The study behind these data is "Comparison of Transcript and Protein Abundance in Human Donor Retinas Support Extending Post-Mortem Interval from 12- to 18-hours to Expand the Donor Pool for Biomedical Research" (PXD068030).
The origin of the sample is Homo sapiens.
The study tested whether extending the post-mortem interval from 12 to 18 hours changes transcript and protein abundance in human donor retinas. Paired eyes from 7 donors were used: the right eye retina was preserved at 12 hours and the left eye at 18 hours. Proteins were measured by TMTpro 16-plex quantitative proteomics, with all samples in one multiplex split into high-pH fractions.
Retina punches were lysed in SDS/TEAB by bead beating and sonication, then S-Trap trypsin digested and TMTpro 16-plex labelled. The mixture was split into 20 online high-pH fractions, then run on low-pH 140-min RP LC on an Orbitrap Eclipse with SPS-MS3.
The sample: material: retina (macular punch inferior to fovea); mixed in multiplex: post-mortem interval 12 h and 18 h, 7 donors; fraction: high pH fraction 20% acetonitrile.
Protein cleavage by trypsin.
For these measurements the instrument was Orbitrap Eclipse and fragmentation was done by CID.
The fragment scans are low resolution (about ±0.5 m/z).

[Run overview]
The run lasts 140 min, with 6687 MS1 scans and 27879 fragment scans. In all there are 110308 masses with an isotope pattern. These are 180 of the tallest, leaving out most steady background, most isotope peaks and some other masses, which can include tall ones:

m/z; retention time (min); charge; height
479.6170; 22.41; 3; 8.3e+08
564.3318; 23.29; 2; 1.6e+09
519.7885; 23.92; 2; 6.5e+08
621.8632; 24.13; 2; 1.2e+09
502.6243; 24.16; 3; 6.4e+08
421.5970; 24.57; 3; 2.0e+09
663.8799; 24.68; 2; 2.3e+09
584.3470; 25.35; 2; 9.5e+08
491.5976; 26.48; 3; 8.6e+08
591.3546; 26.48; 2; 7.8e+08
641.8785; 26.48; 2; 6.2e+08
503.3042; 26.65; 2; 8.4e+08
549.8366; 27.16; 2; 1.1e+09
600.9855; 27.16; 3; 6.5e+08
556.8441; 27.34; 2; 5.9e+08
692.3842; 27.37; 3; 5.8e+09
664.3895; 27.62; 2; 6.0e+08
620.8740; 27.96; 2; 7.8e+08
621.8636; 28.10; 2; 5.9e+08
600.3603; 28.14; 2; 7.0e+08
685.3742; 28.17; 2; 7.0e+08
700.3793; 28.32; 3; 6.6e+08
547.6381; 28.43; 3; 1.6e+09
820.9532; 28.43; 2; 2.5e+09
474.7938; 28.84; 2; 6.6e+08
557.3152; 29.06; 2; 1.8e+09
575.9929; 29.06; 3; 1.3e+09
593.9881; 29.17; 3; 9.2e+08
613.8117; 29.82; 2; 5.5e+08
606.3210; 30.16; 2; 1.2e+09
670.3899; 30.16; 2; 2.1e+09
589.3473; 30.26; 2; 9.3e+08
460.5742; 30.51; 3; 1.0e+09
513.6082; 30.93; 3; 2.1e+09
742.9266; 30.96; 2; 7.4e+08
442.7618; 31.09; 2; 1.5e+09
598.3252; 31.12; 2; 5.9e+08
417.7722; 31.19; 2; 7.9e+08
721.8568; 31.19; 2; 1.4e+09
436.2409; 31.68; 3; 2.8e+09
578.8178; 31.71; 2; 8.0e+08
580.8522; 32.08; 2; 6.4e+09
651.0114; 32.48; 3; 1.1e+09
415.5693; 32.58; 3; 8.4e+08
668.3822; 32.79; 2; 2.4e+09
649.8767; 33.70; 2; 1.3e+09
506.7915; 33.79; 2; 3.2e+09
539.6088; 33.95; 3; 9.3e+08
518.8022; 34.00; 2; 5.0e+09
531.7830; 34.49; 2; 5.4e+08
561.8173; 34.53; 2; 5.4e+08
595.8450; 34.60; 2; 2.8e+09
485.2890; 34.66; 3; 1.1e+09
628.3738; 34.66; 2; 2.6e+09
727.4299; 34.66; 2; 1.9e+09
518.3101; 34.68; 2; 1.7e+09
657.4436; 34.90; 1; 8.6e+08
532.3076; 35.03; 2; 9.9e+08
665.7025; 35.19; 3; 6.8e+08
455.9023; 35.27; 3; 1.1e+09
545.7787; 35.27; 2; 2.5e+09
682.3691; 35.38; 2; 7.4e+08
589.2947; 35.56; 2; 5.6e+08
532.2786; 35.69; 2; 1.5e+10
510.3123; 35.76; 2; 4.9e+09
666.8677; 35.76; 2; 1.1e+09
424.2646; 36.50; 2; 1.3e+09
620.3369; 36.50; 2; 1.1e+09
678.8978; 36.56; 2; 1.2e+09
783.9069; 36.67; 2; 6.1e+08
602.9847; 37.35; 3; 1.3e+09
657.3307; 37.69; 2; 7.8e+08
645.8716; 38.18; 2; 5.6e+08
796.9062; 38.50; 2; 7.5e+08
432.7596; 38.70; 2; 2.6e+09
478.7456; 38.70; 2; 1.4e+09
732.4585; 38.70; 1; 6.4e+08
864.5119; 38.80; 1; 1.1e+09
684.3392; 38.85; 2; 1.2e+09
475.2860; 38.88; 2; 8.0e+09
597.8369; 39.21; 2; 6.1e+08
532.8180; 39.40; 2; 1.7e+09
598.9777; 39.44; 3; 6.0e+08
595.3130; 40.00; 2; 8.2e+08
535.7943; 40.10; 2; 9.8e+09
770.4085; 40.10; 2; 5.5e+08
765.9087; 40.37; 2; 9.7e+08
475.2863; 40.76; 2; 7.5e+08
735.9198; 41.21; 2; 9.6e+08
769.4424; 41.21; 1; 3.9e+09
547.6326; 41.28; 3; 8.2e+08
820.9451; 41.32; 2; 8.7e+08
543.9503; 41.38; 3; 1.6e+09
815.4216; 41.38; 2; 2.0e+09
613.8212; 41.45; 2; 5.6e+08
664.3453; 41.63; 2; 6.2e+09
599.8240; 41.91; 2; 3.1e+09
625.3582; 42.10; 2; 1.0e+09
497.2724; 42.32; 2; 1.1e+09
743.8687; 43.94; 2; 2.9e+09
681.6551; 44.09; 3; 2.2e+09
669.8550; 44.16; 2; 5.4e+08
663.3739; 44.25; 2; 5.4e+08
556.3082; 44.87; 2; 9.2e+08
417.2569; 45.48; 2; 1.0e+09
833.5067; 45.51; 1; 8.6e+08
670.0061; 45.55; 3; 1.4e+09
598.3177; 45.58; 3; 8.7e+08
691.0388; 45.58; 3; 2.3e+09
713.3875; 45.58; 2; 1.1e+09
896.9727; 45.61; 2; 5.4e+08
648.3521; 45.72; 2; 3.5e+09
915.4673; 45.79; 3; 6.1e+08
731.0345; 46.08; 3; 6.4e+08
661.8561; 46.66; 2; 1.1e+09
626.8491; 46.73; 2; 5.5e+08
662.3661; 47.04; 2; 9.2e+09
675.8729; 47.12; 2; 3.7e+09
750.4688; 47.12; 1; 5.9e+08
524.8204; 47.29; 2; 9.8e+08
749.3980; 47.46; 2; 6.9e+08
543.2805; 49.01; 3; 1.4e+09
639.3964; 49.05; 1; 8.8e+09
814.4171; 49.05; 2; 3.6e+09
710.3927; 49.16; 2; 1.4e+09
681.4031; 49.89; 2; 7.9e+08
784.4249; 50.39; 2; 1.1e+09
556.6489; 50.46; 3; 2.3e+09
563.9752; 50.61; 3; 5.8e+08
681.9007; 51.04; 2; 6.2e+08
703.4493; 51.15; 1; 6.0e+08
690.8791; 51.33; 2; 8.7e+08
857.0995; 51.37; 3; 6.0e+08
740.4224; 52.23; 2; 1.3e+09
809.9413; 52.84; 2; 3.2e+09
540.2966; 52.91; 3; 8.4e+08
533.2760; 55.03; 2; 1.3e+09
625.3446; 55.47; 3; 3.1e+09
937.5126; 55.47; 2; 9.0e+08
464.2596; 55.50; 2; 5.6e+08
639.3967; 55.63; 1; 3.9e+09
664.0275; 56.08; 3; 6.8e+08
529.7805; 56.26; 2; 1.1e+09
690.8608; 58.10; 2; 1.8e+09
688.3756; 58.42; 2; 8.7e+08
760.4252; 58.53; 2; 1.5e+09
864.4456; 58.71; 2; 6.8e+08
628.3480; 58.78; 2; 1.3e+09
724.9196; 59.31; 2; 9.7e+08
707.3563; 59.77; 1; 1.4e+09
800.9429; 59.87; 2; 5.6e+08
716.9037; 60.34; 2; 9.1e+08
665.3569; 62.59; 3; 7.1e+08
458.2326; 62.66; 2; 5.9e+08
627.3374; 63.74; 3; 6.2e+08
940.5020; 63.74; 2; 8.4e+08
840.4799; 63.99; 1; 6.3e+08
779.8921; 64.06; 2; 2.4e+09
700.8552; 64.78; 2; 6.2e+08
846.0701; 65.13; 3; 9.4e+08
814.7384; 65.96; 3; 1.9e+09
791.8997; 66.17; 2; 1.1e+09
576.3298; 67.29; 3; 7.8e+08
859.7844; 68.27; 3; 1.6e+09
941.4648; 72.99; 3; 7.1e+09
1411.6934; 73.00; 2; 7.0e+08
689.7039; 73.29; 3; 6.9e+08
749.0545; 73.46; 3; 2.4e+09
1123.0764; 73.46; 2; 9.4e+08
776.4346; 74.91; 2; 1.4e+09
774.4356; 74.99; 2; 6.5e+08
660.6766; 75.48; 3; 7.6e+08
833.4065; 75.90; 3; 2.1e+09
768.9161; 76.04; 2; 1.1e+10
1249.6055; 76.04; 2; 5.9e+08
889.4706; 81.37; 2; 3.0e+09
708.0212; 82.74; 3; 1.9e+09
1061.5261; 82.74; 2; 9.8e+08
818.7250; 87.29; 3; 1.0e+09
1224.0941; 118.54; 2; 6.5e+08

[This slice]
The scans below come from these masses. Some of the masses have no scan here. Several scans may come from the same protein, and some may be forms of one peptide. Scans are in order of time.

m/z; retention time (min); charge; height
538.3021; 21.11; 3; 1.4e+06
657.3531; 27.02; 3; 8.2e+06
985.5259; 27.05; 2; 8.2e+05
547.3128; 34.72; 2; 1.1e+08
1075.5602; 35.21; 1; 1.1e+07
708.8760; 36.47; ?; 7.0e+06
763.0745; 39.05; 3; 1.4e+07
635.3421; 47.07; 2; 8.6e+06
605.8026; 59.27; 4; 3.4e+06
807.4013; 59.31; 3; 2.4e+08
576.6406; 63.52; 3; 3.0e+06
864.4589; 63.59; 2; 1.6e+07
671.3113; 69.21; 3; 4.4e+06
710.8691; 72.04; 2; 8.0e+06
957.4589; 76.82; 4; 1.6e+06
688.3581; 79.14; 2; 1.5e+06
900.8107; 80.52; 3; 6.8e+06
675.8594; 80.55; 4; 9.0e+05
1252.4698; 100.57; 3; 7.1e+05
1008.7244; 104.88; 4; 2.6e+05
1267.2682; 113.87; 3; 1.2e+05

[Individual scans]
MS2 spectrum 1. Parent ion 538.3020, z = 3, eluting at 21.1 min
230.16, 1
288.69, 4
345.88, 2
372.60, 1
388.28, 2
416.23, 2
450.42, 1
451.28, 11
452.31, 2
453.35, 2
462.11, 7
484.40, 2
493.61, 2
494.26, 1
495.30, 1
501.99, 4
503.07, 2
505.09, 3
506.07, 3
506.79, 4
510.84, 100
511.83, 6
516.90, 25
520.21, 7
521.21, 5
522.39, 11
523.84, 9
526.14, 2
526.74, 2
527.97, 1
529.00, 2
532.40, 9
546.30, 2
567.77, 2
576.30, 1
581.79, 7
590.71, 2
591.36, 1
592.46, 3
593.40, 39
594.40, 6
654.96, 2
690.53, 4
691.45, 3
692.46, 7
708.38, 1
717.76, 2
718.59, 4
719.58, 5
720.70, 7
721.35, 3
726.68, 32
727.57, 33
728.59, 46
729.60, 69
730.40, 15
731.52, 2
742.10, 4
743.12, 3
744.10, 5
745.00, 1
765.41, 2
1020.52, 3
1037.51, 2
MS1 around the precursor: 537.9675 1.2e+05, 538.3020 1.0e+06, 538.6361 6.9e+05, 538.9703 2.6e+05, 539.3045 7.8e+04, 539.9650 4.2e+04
Interpreted peaks: y1 = 451.28 | y1 iso1 = 452.31 | b7++ = 510.84 | y2 = 522.39 | parent-H2O+++ = 532.40 | b8++ = 546.30 | b9++ = 581.79 | y3 = 593.40 | y3 iso1 = 594.40 | b7 = 1020.52 | y8 = 1037.51
Peptide: [+304.2071]-RDNASGDAAK[+304.2071]
Assignment confidence: very high, 99%
Next best: none
Source protein: Egl nine homolog 1 (EGLN1, Q9GZT9)

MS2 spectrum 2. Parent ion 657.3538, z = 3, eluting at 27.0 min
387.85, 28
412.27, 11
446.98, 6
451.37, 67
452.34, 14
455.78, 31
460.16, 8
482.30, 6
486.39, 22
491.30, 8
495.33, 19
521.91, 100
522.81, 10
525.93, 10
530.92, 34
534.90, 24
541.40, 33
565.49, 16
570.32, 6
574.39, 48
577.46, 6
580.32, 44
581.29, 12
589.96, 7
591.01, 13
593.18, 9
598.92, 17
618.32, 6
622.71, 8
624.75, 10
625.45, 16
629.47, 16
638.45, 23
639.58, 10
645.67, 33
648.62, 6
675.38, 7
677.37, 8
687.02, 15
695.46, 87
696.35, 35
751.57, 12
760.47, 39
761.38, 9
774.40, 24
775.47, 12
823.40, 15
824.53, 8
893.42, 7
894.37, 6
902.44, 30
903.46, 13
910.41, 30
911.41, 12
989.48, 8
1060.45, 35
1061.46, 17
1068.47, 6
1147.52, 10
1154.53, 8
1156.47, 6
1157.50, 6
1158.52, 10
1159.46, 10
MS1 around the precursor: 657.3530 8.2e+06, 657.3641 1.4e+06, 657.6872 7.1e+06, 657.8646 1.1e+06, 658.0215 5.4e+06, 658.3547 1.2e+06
Interpreted peaks: y4++ = 412.27 | y1 = 451.37 | y1 iso1 = 452.34 | y5++ = 455.78 | y6-H2O++ = 482.30 | b6-H2O++ = 486.39 | y6++ = 491.30 | b6++ = 495.33 | b7-H2O++ = 521.91 | y7-H2O++ = 525.93 | b7++ = 530.92 | y7++ = 534.90 | b8-H2O++ = 565.49 | b8++ = 574.39 | y2 = 580.32 | y2 iso1 = 581.29 | y8-H2O++ = 589.96 | y8++ = 598.92 | b9-H2O++ = 629.47 | b9++ = 638.45 | y9++ = 648.62 | b3 = 675.38 | y3-H2O = 677.37 | b10-H2O++ = 687.02 | y3 = 695.46 | y3 iso1 = 696.35 | b11-H2O++ = 751.57 | b11++ = 760.47 | b4 = 774.40 | b4 iso1 = 775.47 | y4 = 823.40 | y4 iso1 = 824.53 | y5-NH3 = 893.42 | b5 = 902.44 | b5 iso1 = 903.46 | y5 = 910.41 | y5 iso1 = 911.41 | b6 = 989.48 | b7 = 1060.45 | b7 iso1 = 1061.46 | y7 = 1068.47 | b8 = 1147.52
Peptide: [+304.2071]-QQNVQSASQDEK[+304.2071]
Assignment confidence: very high, 99%
Next best: none
Source protein: WASH complex subunit 4 (WASHC4, Q2M389)

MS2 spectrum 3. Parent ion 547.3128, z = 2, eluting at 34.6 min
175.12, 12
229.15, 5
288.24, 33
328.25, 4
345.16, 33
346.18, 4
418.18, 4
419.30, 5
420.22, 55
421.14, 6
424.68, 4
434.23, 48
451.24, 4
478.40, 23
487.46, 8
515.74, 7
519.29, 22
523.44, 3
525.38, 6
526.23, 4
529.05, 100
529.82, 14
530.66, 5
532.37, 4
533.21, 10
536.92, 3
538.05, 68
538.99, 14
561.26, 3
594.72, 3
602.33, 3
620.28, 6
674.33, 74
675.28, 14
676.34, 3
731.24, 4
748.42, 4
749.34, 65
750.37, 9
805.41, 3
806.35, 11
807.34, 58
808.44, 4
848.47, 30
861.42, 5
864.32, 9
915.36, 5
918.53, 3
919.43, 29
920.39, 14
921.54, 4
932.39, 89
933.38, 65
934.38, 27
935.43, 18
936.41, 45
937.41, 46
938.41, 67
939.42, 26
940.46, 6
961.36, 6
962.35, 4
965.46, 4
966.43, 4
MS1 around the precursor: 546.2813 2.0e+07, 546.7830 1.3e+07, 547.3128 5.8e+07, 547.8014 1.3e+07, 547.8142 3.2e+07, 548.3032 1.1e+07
Interpreted peaks: y1 = 175.12 | y3-NH3 = 328.25 | y3 = 345.16 | b1 = 420.22 | b1 iso1 = 421.14 | b2 = 533.21 | parent-H2O++ = 538.05 | y5 = 561.26 | b3-H2O = 602.33 | b3 = 620.28 | y6 = 674.33 | y6 iso1 = 675.28 | b4 = 749.34 | b4 iso1 = 750.37 | b5 = 848.47 | b6 = 919.43 | b6 iso1 = 920.39
Peptide: [+304.2071]-DLSEVAR
Assignment confidence: very high, 99%
Next best: none
Source protein: Diphosphomevalonate decarboxylase (MVD, P53602) (or a close relative)

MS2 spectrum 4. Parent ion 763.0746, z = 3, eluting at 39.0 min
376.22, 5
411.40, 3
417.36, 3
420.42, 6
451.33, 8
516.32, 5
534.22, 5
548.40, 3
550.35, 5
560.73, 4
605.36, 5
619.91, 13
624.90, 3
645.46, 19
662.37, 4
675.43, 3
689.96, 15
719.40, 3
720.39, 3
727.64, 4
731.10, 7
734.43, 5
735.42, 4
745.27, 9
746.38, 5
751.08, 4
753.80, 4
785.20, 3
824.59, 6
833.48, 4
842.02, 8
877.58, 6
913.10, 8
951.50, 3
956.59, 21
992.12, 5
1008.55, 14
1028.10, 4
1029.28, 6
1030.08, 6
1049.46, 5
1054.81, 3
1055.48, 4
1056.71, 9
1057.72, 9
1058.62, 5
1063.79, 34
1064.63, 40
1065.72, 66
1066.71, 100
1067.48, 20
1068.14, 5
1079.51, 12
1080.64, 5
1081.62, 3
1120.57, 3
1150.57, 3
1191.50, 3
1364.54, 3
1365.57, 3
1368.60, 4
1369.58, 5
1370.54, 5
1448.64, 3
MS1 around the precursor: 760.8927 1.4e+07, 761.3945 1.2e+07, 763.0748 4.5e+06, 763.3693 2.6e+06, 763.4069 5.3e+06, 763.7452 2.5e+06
Interpreted peaks: b1 = 376.22 | b3-H2O = 516.32 | b3 = 534.22 | b4 = 605.36 | y12++ = 619.91 | b13++ = 624.90 | b5 = 662.37 | b6 = 719.40 | y16++ = 785.20 | b17++ = 824.59 | b8 = 833.48 | y18++ = 842.02 | y19++ = 877.58 | y20++ = 913.10 | y8-NH3 = 951.50 | y21++ = 956.59 | b20++ = 1008.55 | b10 = 1049.46 | y10-NH3 = 1079.51 | y10-NH3 iso1 = 1080.64 | b11 = 1120.57 | b12 = 1191.50 | b15 = 1448.64
Peptide: [+304.2071]-ASAAGGGGSEAAGAEQALVRPR
Assignment confidence: very high, 99%
Next best: none
Source protein: Tumor suppressor candidate 2 (TUSC2, O75896)

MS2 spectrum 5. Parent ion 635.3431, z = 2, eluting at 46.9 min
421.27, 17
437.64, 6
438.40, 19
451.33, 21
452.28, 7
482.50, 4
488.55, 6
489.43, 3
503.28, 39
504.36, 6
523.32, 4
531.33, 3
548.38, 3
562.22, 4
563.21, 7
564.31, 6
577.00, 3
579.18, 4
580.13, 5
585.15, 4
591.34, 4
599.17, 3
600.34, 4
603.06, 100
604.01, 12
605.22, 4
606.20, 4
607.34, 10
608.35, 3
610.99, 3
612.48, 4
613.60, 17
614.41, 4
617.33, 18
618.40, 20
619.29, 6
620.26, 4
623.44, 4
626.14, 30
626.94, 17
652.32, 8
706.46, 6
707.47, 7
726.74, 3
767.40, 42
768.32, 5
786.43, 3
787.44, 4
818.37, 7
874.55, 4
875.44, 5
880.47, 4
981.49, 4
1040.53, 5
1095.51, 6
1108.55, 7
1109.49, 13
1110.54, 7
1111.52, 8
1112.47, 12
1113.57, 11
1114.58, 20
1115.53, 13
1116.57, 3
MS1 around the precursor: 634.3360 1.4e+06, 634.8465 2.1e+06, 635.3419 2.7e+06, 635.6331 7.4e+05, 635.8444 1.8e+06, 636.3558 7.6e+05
Interpreted peaks: y4 = 503.28 | y4 iso1 = 504.36 | b2 = 523.32 | y5-H2O = 600.34 | y5 = 618.40 | y5 iso1 = 619.29 | parent-H2O++ = 626.14 | b3 = 652.32 | b4 = 767.40 | b4 iso1 = 768.32 | y7 = 818.37 | b5 = 880.47 | b6 = 981.49 | b7 = 1095.51
Peptide: [+304.2071]-FAEDLTNR
Assignment confidence: very high, 99%
Next best: none
Source protein: WASH complex subunit 4 (WASHC4, Q2M389)

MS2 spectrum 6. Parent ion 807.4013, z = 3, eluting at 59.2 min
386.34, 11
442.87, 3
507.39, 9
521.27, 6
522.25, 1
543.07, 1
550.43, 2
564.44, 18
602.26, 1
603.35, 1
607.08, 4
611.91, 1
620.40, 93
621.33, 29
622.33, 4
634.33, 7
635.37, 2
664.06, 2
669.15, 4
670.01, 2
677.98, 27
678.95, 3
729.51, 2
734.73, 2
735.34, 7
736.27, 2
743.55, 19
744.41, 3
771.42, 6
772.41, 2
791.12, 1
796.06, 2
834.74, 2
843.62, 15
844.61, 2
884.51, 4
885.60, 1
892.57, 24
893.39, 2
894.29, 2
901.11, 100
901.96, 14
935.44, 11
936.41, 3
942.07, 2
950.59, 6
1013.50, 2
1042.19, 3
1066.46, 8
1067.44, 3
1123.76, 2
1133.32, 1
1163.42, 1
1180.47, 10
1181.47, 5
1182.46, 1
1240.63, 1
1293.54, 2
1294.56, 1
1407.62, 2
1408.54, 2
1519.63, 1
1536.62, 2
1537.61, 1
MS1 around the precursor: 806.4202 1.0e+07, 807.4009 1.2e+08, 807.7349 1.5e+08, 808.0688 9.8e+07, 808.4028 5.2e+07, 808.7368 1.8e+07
Interpreted peaks: b4++ = 386.34 | b5++ = 442.87 | b6++ = 507.39 | b2 = 521.27 | b2 iso1 = 522.25 | b7++ = 564.44 | y5 = 620.40 | y5 iso1 = 621.33 | b3 = 634.33 | b3 iso1 = 635.37 | b9++ = 677.98 | y6 = 735.34 | y6 iso1 = 736.27 | b10++ = 743.55 | b4 = 771.42 | b4 iso1 = 772.41 | b12++ = 843.62 | b5 = 884.51 | b5 iso1 = 885.60 | b13++ = 901.11 | y8 = 935.44 | y8 iso1 = 936.41 | y16++ = 950.59 | b6 = 1013.50 | b16++ = 1042.19 | y9 = 1066.46 | y9 iso1 = 1067.44 | y10 = 1180.47 | y10 iso1 = 1181.47 | y11 = 1293.54 | y11 iso1 = 1294.56 | y12 = 1407.62 | y12 iso1 = 1408.54 | y13 = 1536.62 | y13 iso1 = 1537.61
Peptide: [+304.2071]-SELHIENLNMEADPGQYR
Assignment confidence: very high, 99%
Next best: none
Source protein: Basigin (BSG, P35613)

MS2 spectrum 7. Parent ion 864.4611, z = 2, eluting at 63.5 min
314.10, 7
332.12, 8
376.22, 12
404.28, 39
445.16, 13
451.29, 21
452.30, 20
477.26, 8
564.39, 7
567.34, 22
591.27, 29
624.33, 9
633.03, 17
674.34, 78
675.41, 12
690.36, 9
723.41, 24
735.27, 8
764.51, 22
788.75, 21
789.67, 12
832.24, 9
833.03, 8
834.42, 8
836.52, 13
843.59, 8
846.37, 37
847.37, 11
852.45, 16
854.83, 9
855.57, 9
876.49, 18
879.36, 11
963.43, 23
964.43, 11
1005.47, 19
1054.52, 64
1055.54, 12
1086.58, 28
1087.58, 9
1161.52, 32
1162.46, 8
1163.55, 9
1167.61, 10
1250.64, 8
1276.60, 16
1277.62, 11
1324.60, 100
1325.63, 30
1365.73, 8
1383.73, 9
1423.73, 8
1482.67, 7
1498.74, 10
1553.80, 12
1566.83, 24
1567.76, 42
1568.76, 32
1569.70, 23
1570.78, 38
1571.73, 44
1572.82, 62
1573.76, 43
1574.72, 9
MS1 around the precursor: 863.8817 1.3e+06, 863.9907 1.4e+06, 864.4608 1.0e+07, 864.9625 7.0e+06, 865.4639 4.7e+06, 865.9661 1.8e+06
Against scan 3, the neutral mass is about 634.30 Da heavier. Shared peaks include that scan's y6. Shifted by that mass: that scan's b1 to 1054.52 (b7 here), b2 to 1167.61 (b8 here), b4 to 1383.73 (b10 here), b5 to 1482.67 (b11 here), b6 to 1553.80 (b12 here).
Interpreted peaks: a1 = 376.22 | b1 = 404.28 | b2 = 567.34 | b3 = 624.33 | y6 = 674.34 | y6 iso1 = 675.41 | b4 = 723.41 | b5-H2O = 834.42 | b5 = 852.45 | parent-H2O++ = 855.57 | y8 = 876.49 | y9 = 1005.47 | b7 = 1054.52 | b7 iso1 = 1055.54 | y10-H2O = 1086.58 | y10-H2O iso1 = 1087.58 | y11 = 1161.52 | y11 iso1 = 1162.46 | b8 = 1167.61 | y12 = 1324.60 | y12 iso1 = 1325.63 | b10-H2O = 1365.73 | b10 = 1383.73 | b11 = 1482.67 | b12 = 1553.80
Peptide: [+304.2071]-VYGVESDLSEVAR
Assignment confidence: very high, 99%
Next best: none
Source protein: Diphosphomevalonate decarboxylase (MVD, P53602)

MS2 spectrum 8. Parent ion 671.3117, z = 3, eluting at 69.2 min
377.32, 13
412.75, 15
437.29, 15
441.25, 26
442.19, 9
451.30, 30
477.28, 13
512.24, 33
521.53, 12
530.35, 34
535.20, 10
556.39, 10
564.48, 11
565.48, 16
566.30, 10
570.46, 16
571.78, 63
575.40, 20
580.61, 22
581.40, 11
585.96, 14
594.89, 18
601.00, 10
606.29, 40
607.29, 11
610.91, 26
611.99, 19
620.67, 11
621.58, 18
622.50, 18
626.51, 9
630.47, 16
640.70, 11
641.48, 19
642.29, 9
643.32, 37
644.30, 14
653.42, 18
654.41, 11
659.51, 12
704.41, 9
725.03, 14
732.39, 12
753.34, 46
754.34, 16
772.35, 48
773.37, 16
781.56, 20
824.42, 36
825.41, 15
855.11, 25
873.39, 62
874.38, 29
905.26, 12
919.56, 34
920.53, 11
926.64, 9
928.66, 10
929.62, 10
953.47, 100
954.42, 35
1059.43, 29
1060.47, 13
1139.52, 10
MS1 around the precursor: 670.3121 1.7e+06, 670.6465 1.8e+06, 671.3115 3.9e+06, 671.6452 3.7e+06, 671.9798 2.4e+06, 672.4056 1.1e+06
Interpreted peaks: y7++ = 437.29 | y3 = 441.25 | y3 iso1 = 442.19 | y4 = 512.24 | y8++ = 530.35 | b2 = 535.20 | b7++ = 570.46 | y9++ = 594.89 | b3 = 606.29 | b3 iso1 = 607.29 | y10++ = 630.47 | y5 = 643.32 | y5 iso1 = 644.30 | b4 = 753.34 | y6 = 772.35 | y6 iso1 = 773.37 | b5 = 824.42 | b5 iso1 = 825.41 | b12++ = 855.11 | y7 = 873.39 | y7 iso1 = 874.38 | b13++ = 919.56 | b6 = 953.47 | b6 iso1 = 954.42 | y8 = 1059.43 | y8 iso1 = 1060.47 | b7 = 1139.52
Peptide: [+304.2071]-DDAFAEWTEMAHER
Assignment confidence: very high, 99%
Next best: none
Source protein: Protein wntless homolog (WLS, Q5T9L3)

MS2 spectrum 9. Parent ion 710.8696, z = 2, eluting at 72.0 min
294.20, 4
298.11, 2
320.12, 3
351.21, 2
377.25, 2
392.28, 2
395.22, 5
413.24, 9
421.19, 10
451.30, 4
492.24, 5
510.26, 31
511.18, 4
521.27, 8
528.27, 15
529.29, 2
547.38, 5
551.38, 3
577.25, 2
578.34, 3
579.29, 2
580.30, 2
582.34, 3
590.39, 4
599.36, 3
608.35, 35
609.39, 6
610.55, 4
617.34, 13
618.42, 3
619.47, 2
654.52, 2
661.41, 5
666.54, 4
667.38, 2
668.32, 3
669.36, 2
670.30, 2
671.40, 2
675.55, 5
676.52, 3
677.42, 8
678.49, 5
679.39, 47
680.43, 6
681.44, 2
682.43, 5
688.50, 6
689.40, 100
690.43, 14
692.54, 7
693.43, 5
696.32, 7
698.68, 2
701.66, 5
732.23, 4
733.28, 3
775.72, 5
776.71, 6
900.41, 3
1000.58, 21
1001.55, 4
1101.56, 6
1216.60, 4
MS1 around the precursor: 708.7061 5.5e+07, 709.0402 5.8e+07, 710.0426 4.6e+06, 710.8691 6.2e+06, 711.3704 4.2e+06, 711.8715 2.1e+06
Interpreted peaks: y2 = 320.12 | b1 = 392.28 | y3 = 421.19 | b2 = 521.27 | b3-H2O = 590.39 | y5-H2O = 599.36 | b3 = 608.35 | b3 iso1 = 609.39 | y5 = 617.34 | y5 iso1 = 618.42 | a4 = 679.39 | b4-H2O = 689.40 | b4-H2O iso1 = 690.43 | y6-H2O = 696.32 | y8 = 900.41 | b7 = 1000.58 | b7 iso1 = 1001.55 | b8 = 1101.56 | b9 = 1216.60
Peptide: [+304.2071]-SESVPPVTDW
Assignment confidence: very high, 99%
Next best: none
Source protein: Basigin (BSG, P35613)

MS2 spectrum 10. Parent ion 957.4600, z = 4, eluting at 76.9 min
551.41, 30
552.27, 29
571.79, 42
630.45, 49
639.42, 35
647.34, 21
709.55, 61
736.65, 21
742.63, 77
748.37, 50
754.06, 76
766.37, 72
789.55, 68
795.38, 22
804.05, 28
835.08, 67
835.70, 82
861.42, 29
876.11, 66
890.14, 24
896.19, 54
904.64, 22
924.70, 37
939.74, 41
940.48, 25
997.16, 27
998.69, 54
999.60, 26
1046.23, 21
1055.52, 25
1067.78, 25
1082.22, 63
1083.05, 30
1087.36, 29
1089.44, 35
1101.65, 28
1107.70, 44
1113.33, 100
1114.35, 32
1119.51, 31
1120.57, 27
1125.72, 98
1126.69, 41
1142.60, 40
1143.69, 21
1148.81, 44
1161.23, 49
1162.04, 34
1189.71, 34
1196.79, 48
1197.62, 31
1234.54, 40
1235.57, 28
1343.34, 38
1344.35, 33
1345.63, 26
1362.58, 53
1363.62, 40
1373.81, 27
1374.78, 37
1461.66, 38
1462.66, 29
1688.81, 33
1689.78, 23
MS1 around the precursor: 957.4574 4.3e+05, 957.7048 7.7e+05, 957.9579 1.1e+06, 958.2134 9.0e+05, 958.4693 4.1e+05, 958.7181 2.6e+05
Interpreted peaks: b7 = 1055.52 | y9 = 1087.36 | y27+++ = 1101.65 | b15++ = 1113.33 | b8 = 1142.60 | b8 iso1 = 1143.69 | b16++ = 1148.81 | y21++ = 1343.34
Peptide: [+304.2071]-GYSSLDQSPDEK[+304.2071]PLVALDTDSDDDFDMSR
Assignment confidence: high, 90%
Next best: none
Source protein: Protein FAM219A (FAM219A, Q8IW50)

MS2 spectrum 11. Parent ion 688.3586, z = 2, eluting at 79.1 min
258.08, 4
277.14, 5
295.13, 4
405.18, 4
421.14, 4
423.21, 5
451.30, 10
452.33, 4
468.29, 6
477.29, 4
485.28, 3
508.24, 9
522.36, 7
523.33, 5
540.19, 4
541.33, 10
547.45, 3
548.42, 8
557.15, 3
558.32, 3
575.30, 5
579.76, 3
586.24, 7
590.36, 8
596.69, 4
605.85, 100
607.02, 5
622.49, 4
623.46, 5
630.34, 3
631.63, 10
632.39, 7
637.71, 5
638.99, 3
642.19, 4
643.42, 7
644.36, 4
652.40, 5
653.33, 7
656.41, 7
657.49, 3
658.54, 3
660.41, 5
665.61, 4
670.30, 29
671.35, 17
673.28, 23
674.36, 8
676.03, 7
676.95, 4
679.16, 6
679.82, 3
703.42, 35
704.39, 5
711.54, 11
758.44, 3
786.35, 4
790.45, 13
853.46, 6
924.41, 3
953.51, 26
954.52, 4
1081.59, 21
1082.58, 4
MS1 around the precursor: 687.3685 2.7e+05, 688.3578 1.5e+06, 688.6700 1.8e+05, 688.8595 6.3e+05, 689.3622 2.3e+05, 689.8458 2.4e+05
Interpreted peaks: y2-H2O = 277.14 | y2 = 295.13 | y3-H2O = 405.18 | y3 = 423.21 | b2 = 477.29 | y4 = 586.24 | b3 = 590.36 | y5 = 673.28 | y5 iso1 = 674.36 | b4 = 703.42 | b4 iso1 = 704.39 | y6 = 786.35 | b5 = 790.45 | b6 = 953.51 | b6 iso1 = 954.52 | b7 = 1081.59 | b7 iso1 = 1082.58
Peptide: [+304.2071]-DGLISYQEF
Assignment confidence: very high, 99%
Next best: none
Source protein: Electrogenic aspartate/glutamate antiporter SLC25A12, mitochondrial (SLC25A12, O75746)

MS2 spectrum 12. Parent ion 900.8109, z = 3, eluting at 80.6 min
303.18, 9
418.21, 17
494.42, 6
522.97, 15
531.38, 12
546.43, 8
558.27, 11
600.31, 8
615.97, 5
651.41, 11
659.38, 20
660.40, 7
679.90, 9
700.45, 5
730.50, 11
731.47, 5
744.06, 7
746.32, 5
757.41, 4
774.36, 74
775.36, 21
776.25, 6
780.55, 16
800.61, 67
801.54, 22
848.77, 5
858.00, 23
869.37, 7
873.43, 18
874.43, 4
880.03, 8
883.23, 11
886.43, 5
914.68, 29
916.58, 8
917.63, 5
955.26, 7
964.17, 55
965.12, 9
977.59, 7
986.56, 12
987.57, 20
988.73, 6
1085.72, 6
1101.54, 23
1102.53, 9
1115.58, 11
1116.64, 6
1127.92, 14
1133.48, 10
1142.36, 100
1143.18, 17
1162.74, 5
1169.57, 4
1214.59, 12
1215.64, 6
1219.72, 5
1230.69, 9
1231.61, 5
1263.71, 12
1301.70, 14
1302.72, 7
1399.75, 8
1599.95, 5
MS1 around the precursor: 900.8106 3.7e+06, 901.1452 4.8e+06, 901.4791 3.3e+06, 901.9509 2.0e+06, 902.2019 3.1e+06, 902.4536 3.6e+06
Interpreted peaks: y2 = 303.18 | y3 = 418.21 | b8++ = 522.97 | y4 = 531.38 | b2 = 546.43 | b11++ = 651.41 | y5 = 659.38 | y5 iso1 = 660.40 | b12++ = 679.90 | y12++ = 700.45 | b4 = 730.50 | b4 iso1 = 731.47 | b13++ = 744.06 | y6-NH3 = 757.41 | y6 = 774.36 | y6 iso1 = 775.36 | b14++ = 800.61 | y7 = 873.43 | y7 iso1 = 874.43 | b16++ = 914.68 | b6 = 916.58 | b6 iso1 = 917.63 | b17-H2O++ = 955.26 | b17++ = 964.17 | y8 = 986.56 | b7 = 987.57 | b7 iso1 = 988.73 | b19++ = 1085.72 | y9 = 1101.54 | y9 iso1 = 1102.53 | b9 = 1115.58 | b9 iso1 = 1116.64 | b20++ = 1142.36 | y10 = 1214.59 | y10 iso1 = 1215.64 | b10 = 1230.69 | b10 iso1 = 1231.61 | b22++ = 1263.71 | b11 = 1301.70 | b11 iso1 = 1302.72 | y12 = 1399.75 | b14 = 1599.95
Peptide: [+304.2071]-QILAADAGADAGQLDLVDQIDQR
Assignment confidence: very high, 99%
Next best: none
Source protein: Zinc finger and BTB domain-containing protein 7A (ZBTB7A, O95365)

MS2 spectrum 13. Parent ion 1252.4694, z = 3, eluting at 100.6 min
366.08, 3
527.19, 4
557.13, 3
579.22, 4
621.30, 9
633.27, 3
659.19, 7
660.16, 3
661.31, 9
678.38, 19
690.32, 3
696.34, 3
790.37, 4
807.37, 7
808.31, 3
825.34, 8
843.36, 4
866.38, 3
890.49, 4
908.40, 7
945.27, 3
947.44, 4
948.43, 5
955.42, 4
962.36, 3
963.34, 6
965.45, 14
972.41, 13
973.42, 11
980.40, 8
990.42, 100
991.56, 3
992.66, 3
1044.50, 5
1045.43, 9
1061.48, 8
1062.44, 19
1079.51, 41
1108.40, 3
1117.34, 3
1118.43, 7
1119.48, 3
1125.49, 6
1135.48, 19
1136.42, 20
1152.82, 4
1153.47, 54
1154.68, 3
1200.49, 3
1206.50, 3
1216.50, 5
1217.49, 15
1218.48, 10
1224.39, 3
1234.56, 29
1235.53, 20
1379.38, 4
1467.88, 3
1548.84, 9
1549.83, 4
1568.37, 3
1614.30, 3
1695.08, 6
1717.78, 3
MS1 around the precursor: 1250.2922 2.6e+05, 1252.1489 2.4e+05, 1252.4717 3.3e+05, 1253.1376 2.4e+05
Interpreted peaks: nothing assigned
Peptide: no peptide assigned

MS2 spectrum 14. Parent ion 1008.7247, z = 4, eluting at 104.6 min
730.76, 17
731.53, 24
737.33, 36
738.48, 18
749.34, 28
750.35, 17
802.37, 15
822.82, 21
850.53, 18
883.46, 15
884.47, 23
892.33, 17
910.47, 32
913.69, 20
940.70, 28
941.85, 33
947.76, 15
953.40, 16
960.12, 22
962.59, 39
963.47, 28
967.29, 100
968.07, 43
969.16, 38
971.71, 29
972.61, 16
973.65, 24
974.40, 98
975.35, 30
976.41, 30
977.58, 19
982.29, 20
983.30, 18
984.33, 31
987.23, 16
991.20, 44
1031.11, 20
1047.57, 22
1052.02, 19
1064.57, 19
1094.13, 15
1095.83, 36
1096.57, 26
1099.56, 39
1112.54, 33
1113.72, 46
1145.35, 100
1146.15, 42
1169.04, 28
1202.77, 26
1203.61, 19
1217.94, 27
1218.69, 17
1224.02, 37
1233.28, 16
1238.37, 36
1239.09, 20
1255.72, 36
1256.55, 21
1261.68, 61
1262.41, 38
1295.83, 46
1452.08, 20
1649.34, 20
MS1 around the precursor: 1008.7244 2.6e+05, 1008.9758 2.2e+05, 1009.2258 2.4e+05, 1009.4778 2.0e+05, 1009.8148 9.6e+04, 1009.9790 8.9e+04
Interpreted peaks: y6 = 737.33 | y6 iso1 = 738.48 | b6-H2O = 883.46 | y7 = 884.47 | b17++ = 1095.83 | y9 = 1112.54 | b18++ = 1145.35 | b9 = 1202.77 | b9 iso1 = 1203.61 | b20++ = 1238.37
Peptide: [+304.2071]-SLGQNPTEAELQDM[+15.9949]INEVDADGNGTIDFPEFLTM
Assignment confidence: low, 45%
Next best: [+304.2071]-SLGQNP[+15.9949]TEAELQDMINEVDADGNGTIDFPEFLTM - very low, 15%
Source protein: Calmodulin-1 (CALM1, P0DP23), if the peptide is right

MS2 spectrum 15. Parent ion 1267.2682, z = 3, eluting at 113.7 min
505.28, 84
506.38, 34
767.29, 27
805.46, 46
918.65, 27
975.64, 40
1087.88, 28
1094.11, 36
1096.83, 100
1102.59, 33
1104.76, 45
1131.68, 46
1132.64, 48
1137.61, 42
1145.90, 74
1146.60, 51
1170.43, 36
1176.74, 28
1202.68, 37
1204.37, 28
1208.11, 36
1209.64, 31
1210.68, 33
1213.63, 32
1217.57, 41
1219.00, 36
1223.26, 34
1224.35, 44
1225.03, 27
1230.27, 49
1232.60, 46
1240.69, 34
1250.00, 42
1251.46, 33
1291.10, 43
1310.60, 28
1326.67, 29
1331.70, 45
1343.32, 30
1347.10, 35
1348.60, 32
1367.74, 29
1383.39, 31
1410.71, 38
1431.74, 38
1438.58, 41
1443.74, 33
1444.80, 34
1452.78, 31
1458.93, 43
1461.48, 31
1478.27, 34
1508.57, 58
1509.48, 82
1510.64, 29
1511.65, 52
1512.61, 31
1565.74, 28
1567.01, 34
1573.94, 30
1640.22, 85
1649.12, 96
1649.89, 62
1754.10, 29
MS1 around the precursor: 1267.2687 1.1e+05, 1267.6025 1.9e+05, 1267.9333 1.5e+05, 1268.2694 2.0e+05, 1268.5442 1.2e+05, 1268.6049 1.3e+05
Interpreted peaks: b2 = 505.28 | b2 iso1 = 506.38 | b17++ = 1087.88 | b8 = 1131.68 | b18++ = 1137.61 | b9 = 1202.68 | b10 = 1331.70 | b11 = 1444.80 | b25++ = 1452.78 | b26++ = 1509.48 | b27++ = 1567.01 | b28++ = 1640.22
Peptide: [+304.2071]-SLGQNPTEAELQDMINEVDADGNGTIDFP[+15.9949]EFL
Assignment confidence: low, 50%
Next best: [+304.2071]-SLGQNPTEAELQDM[+15.9949]INEVDADGNGTIDFPEFL - very low, 10%
Source protein: Calmodulin-1 (CALM1, P0DP23), if the peptide is right

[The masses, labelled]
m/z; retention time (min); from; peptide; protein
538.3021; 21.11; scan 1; [+304.2071]-RDNASGDAAK[+304.2071]; EGLN1
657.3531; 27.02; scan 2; [+304.2071]-QQNVQSASQDEK[+304.2071]; WASHC4
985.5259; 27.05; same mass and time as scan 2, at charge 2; [+304.2071]-QQNVQSASQDEK[+304.2071]; WASHC4
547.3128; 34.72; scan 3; [+304.2071]-DLSEVAR; MVD (or a close relative)
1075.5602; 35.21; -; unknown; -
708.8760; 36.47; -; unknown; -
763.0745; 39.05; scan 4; [+304.2071]-ASAAGGGGSEAAGAEQALVRPR; TUSC2
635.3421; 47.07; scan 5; [+304.2071]-FAEDLTNR; WASHC4
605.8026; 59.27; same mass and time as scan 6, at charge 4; [+304.2071]-SELHIENLNMEADPGQYR; BSG
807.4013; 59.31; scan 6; [+304.2071]-SELHIENLNMEADPGQYR; BSG
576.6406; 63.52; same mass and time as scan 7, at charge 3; [+304.2071]-VYGVESDLSEVAR; MVD
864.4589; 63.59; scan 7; [+304.2071]-VYGVESDLSEVAR; MVD
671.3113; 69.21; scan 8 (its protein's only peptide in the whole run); [+304.2071]-DDAFAEWTEMAHER; WLS (rests on one peptide)
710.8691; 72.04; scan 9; [+304.2071]-SESVPPVTDW; BSG
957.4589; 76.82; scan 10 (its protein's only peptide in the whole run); [+304.2071]-GYSSLDQSPDEK[+304.2071]PLVALDTDSDDDFDMSR; FAM219A (rests on one peptide)
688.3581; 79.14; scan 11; [+304.2071]-DGLISYQEF; SLC25A12
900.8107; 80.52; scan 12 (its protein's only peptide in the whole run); [+304.2071]-QILAADAGADAGQLDLVDQIDQR; ZBTB7A (rests on one peptide)
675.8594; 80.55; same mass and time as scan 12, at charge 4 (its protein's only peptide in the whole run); [+304.2071]-QILAADAGADAGQLDLVDQIDQR; ZBTB7A (rests on one peptide)
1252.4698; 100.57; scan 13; unknown; -
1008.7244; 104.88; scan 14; [+304.2071]-SLGQNPTEAELQDM[+15.9949]INEVDADGNGTIDFPEFLTM (only a guess); CALM1, if the peptide is right
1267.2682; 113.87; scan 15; [+304.2071]-SLGQNPTEAELQDMINEVDADGNGTIDFP[+15.9949]EFL (uncertain); CALM1, if the peptide is right

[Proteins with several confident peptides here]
- Scans 2 and 5: 2 peptides of WASH complex subunit 4 (WASHC4, Q2M389). These scans cover residues 429-436 and 1090-1101 of its 1173 residues.
- Scans 3 and 7: 2 peptides of Diphosphomevalonate decarboxylase (MVD, P53602). These scans cover residues 141-153 of its 400 residues. 1 of the peptides could also come from a close relative.
- Scans 6 and 9: 2 peptides of Basigin (BSG, P35613). These scans cover residues 244-253 and 283-300 of its 385 residues.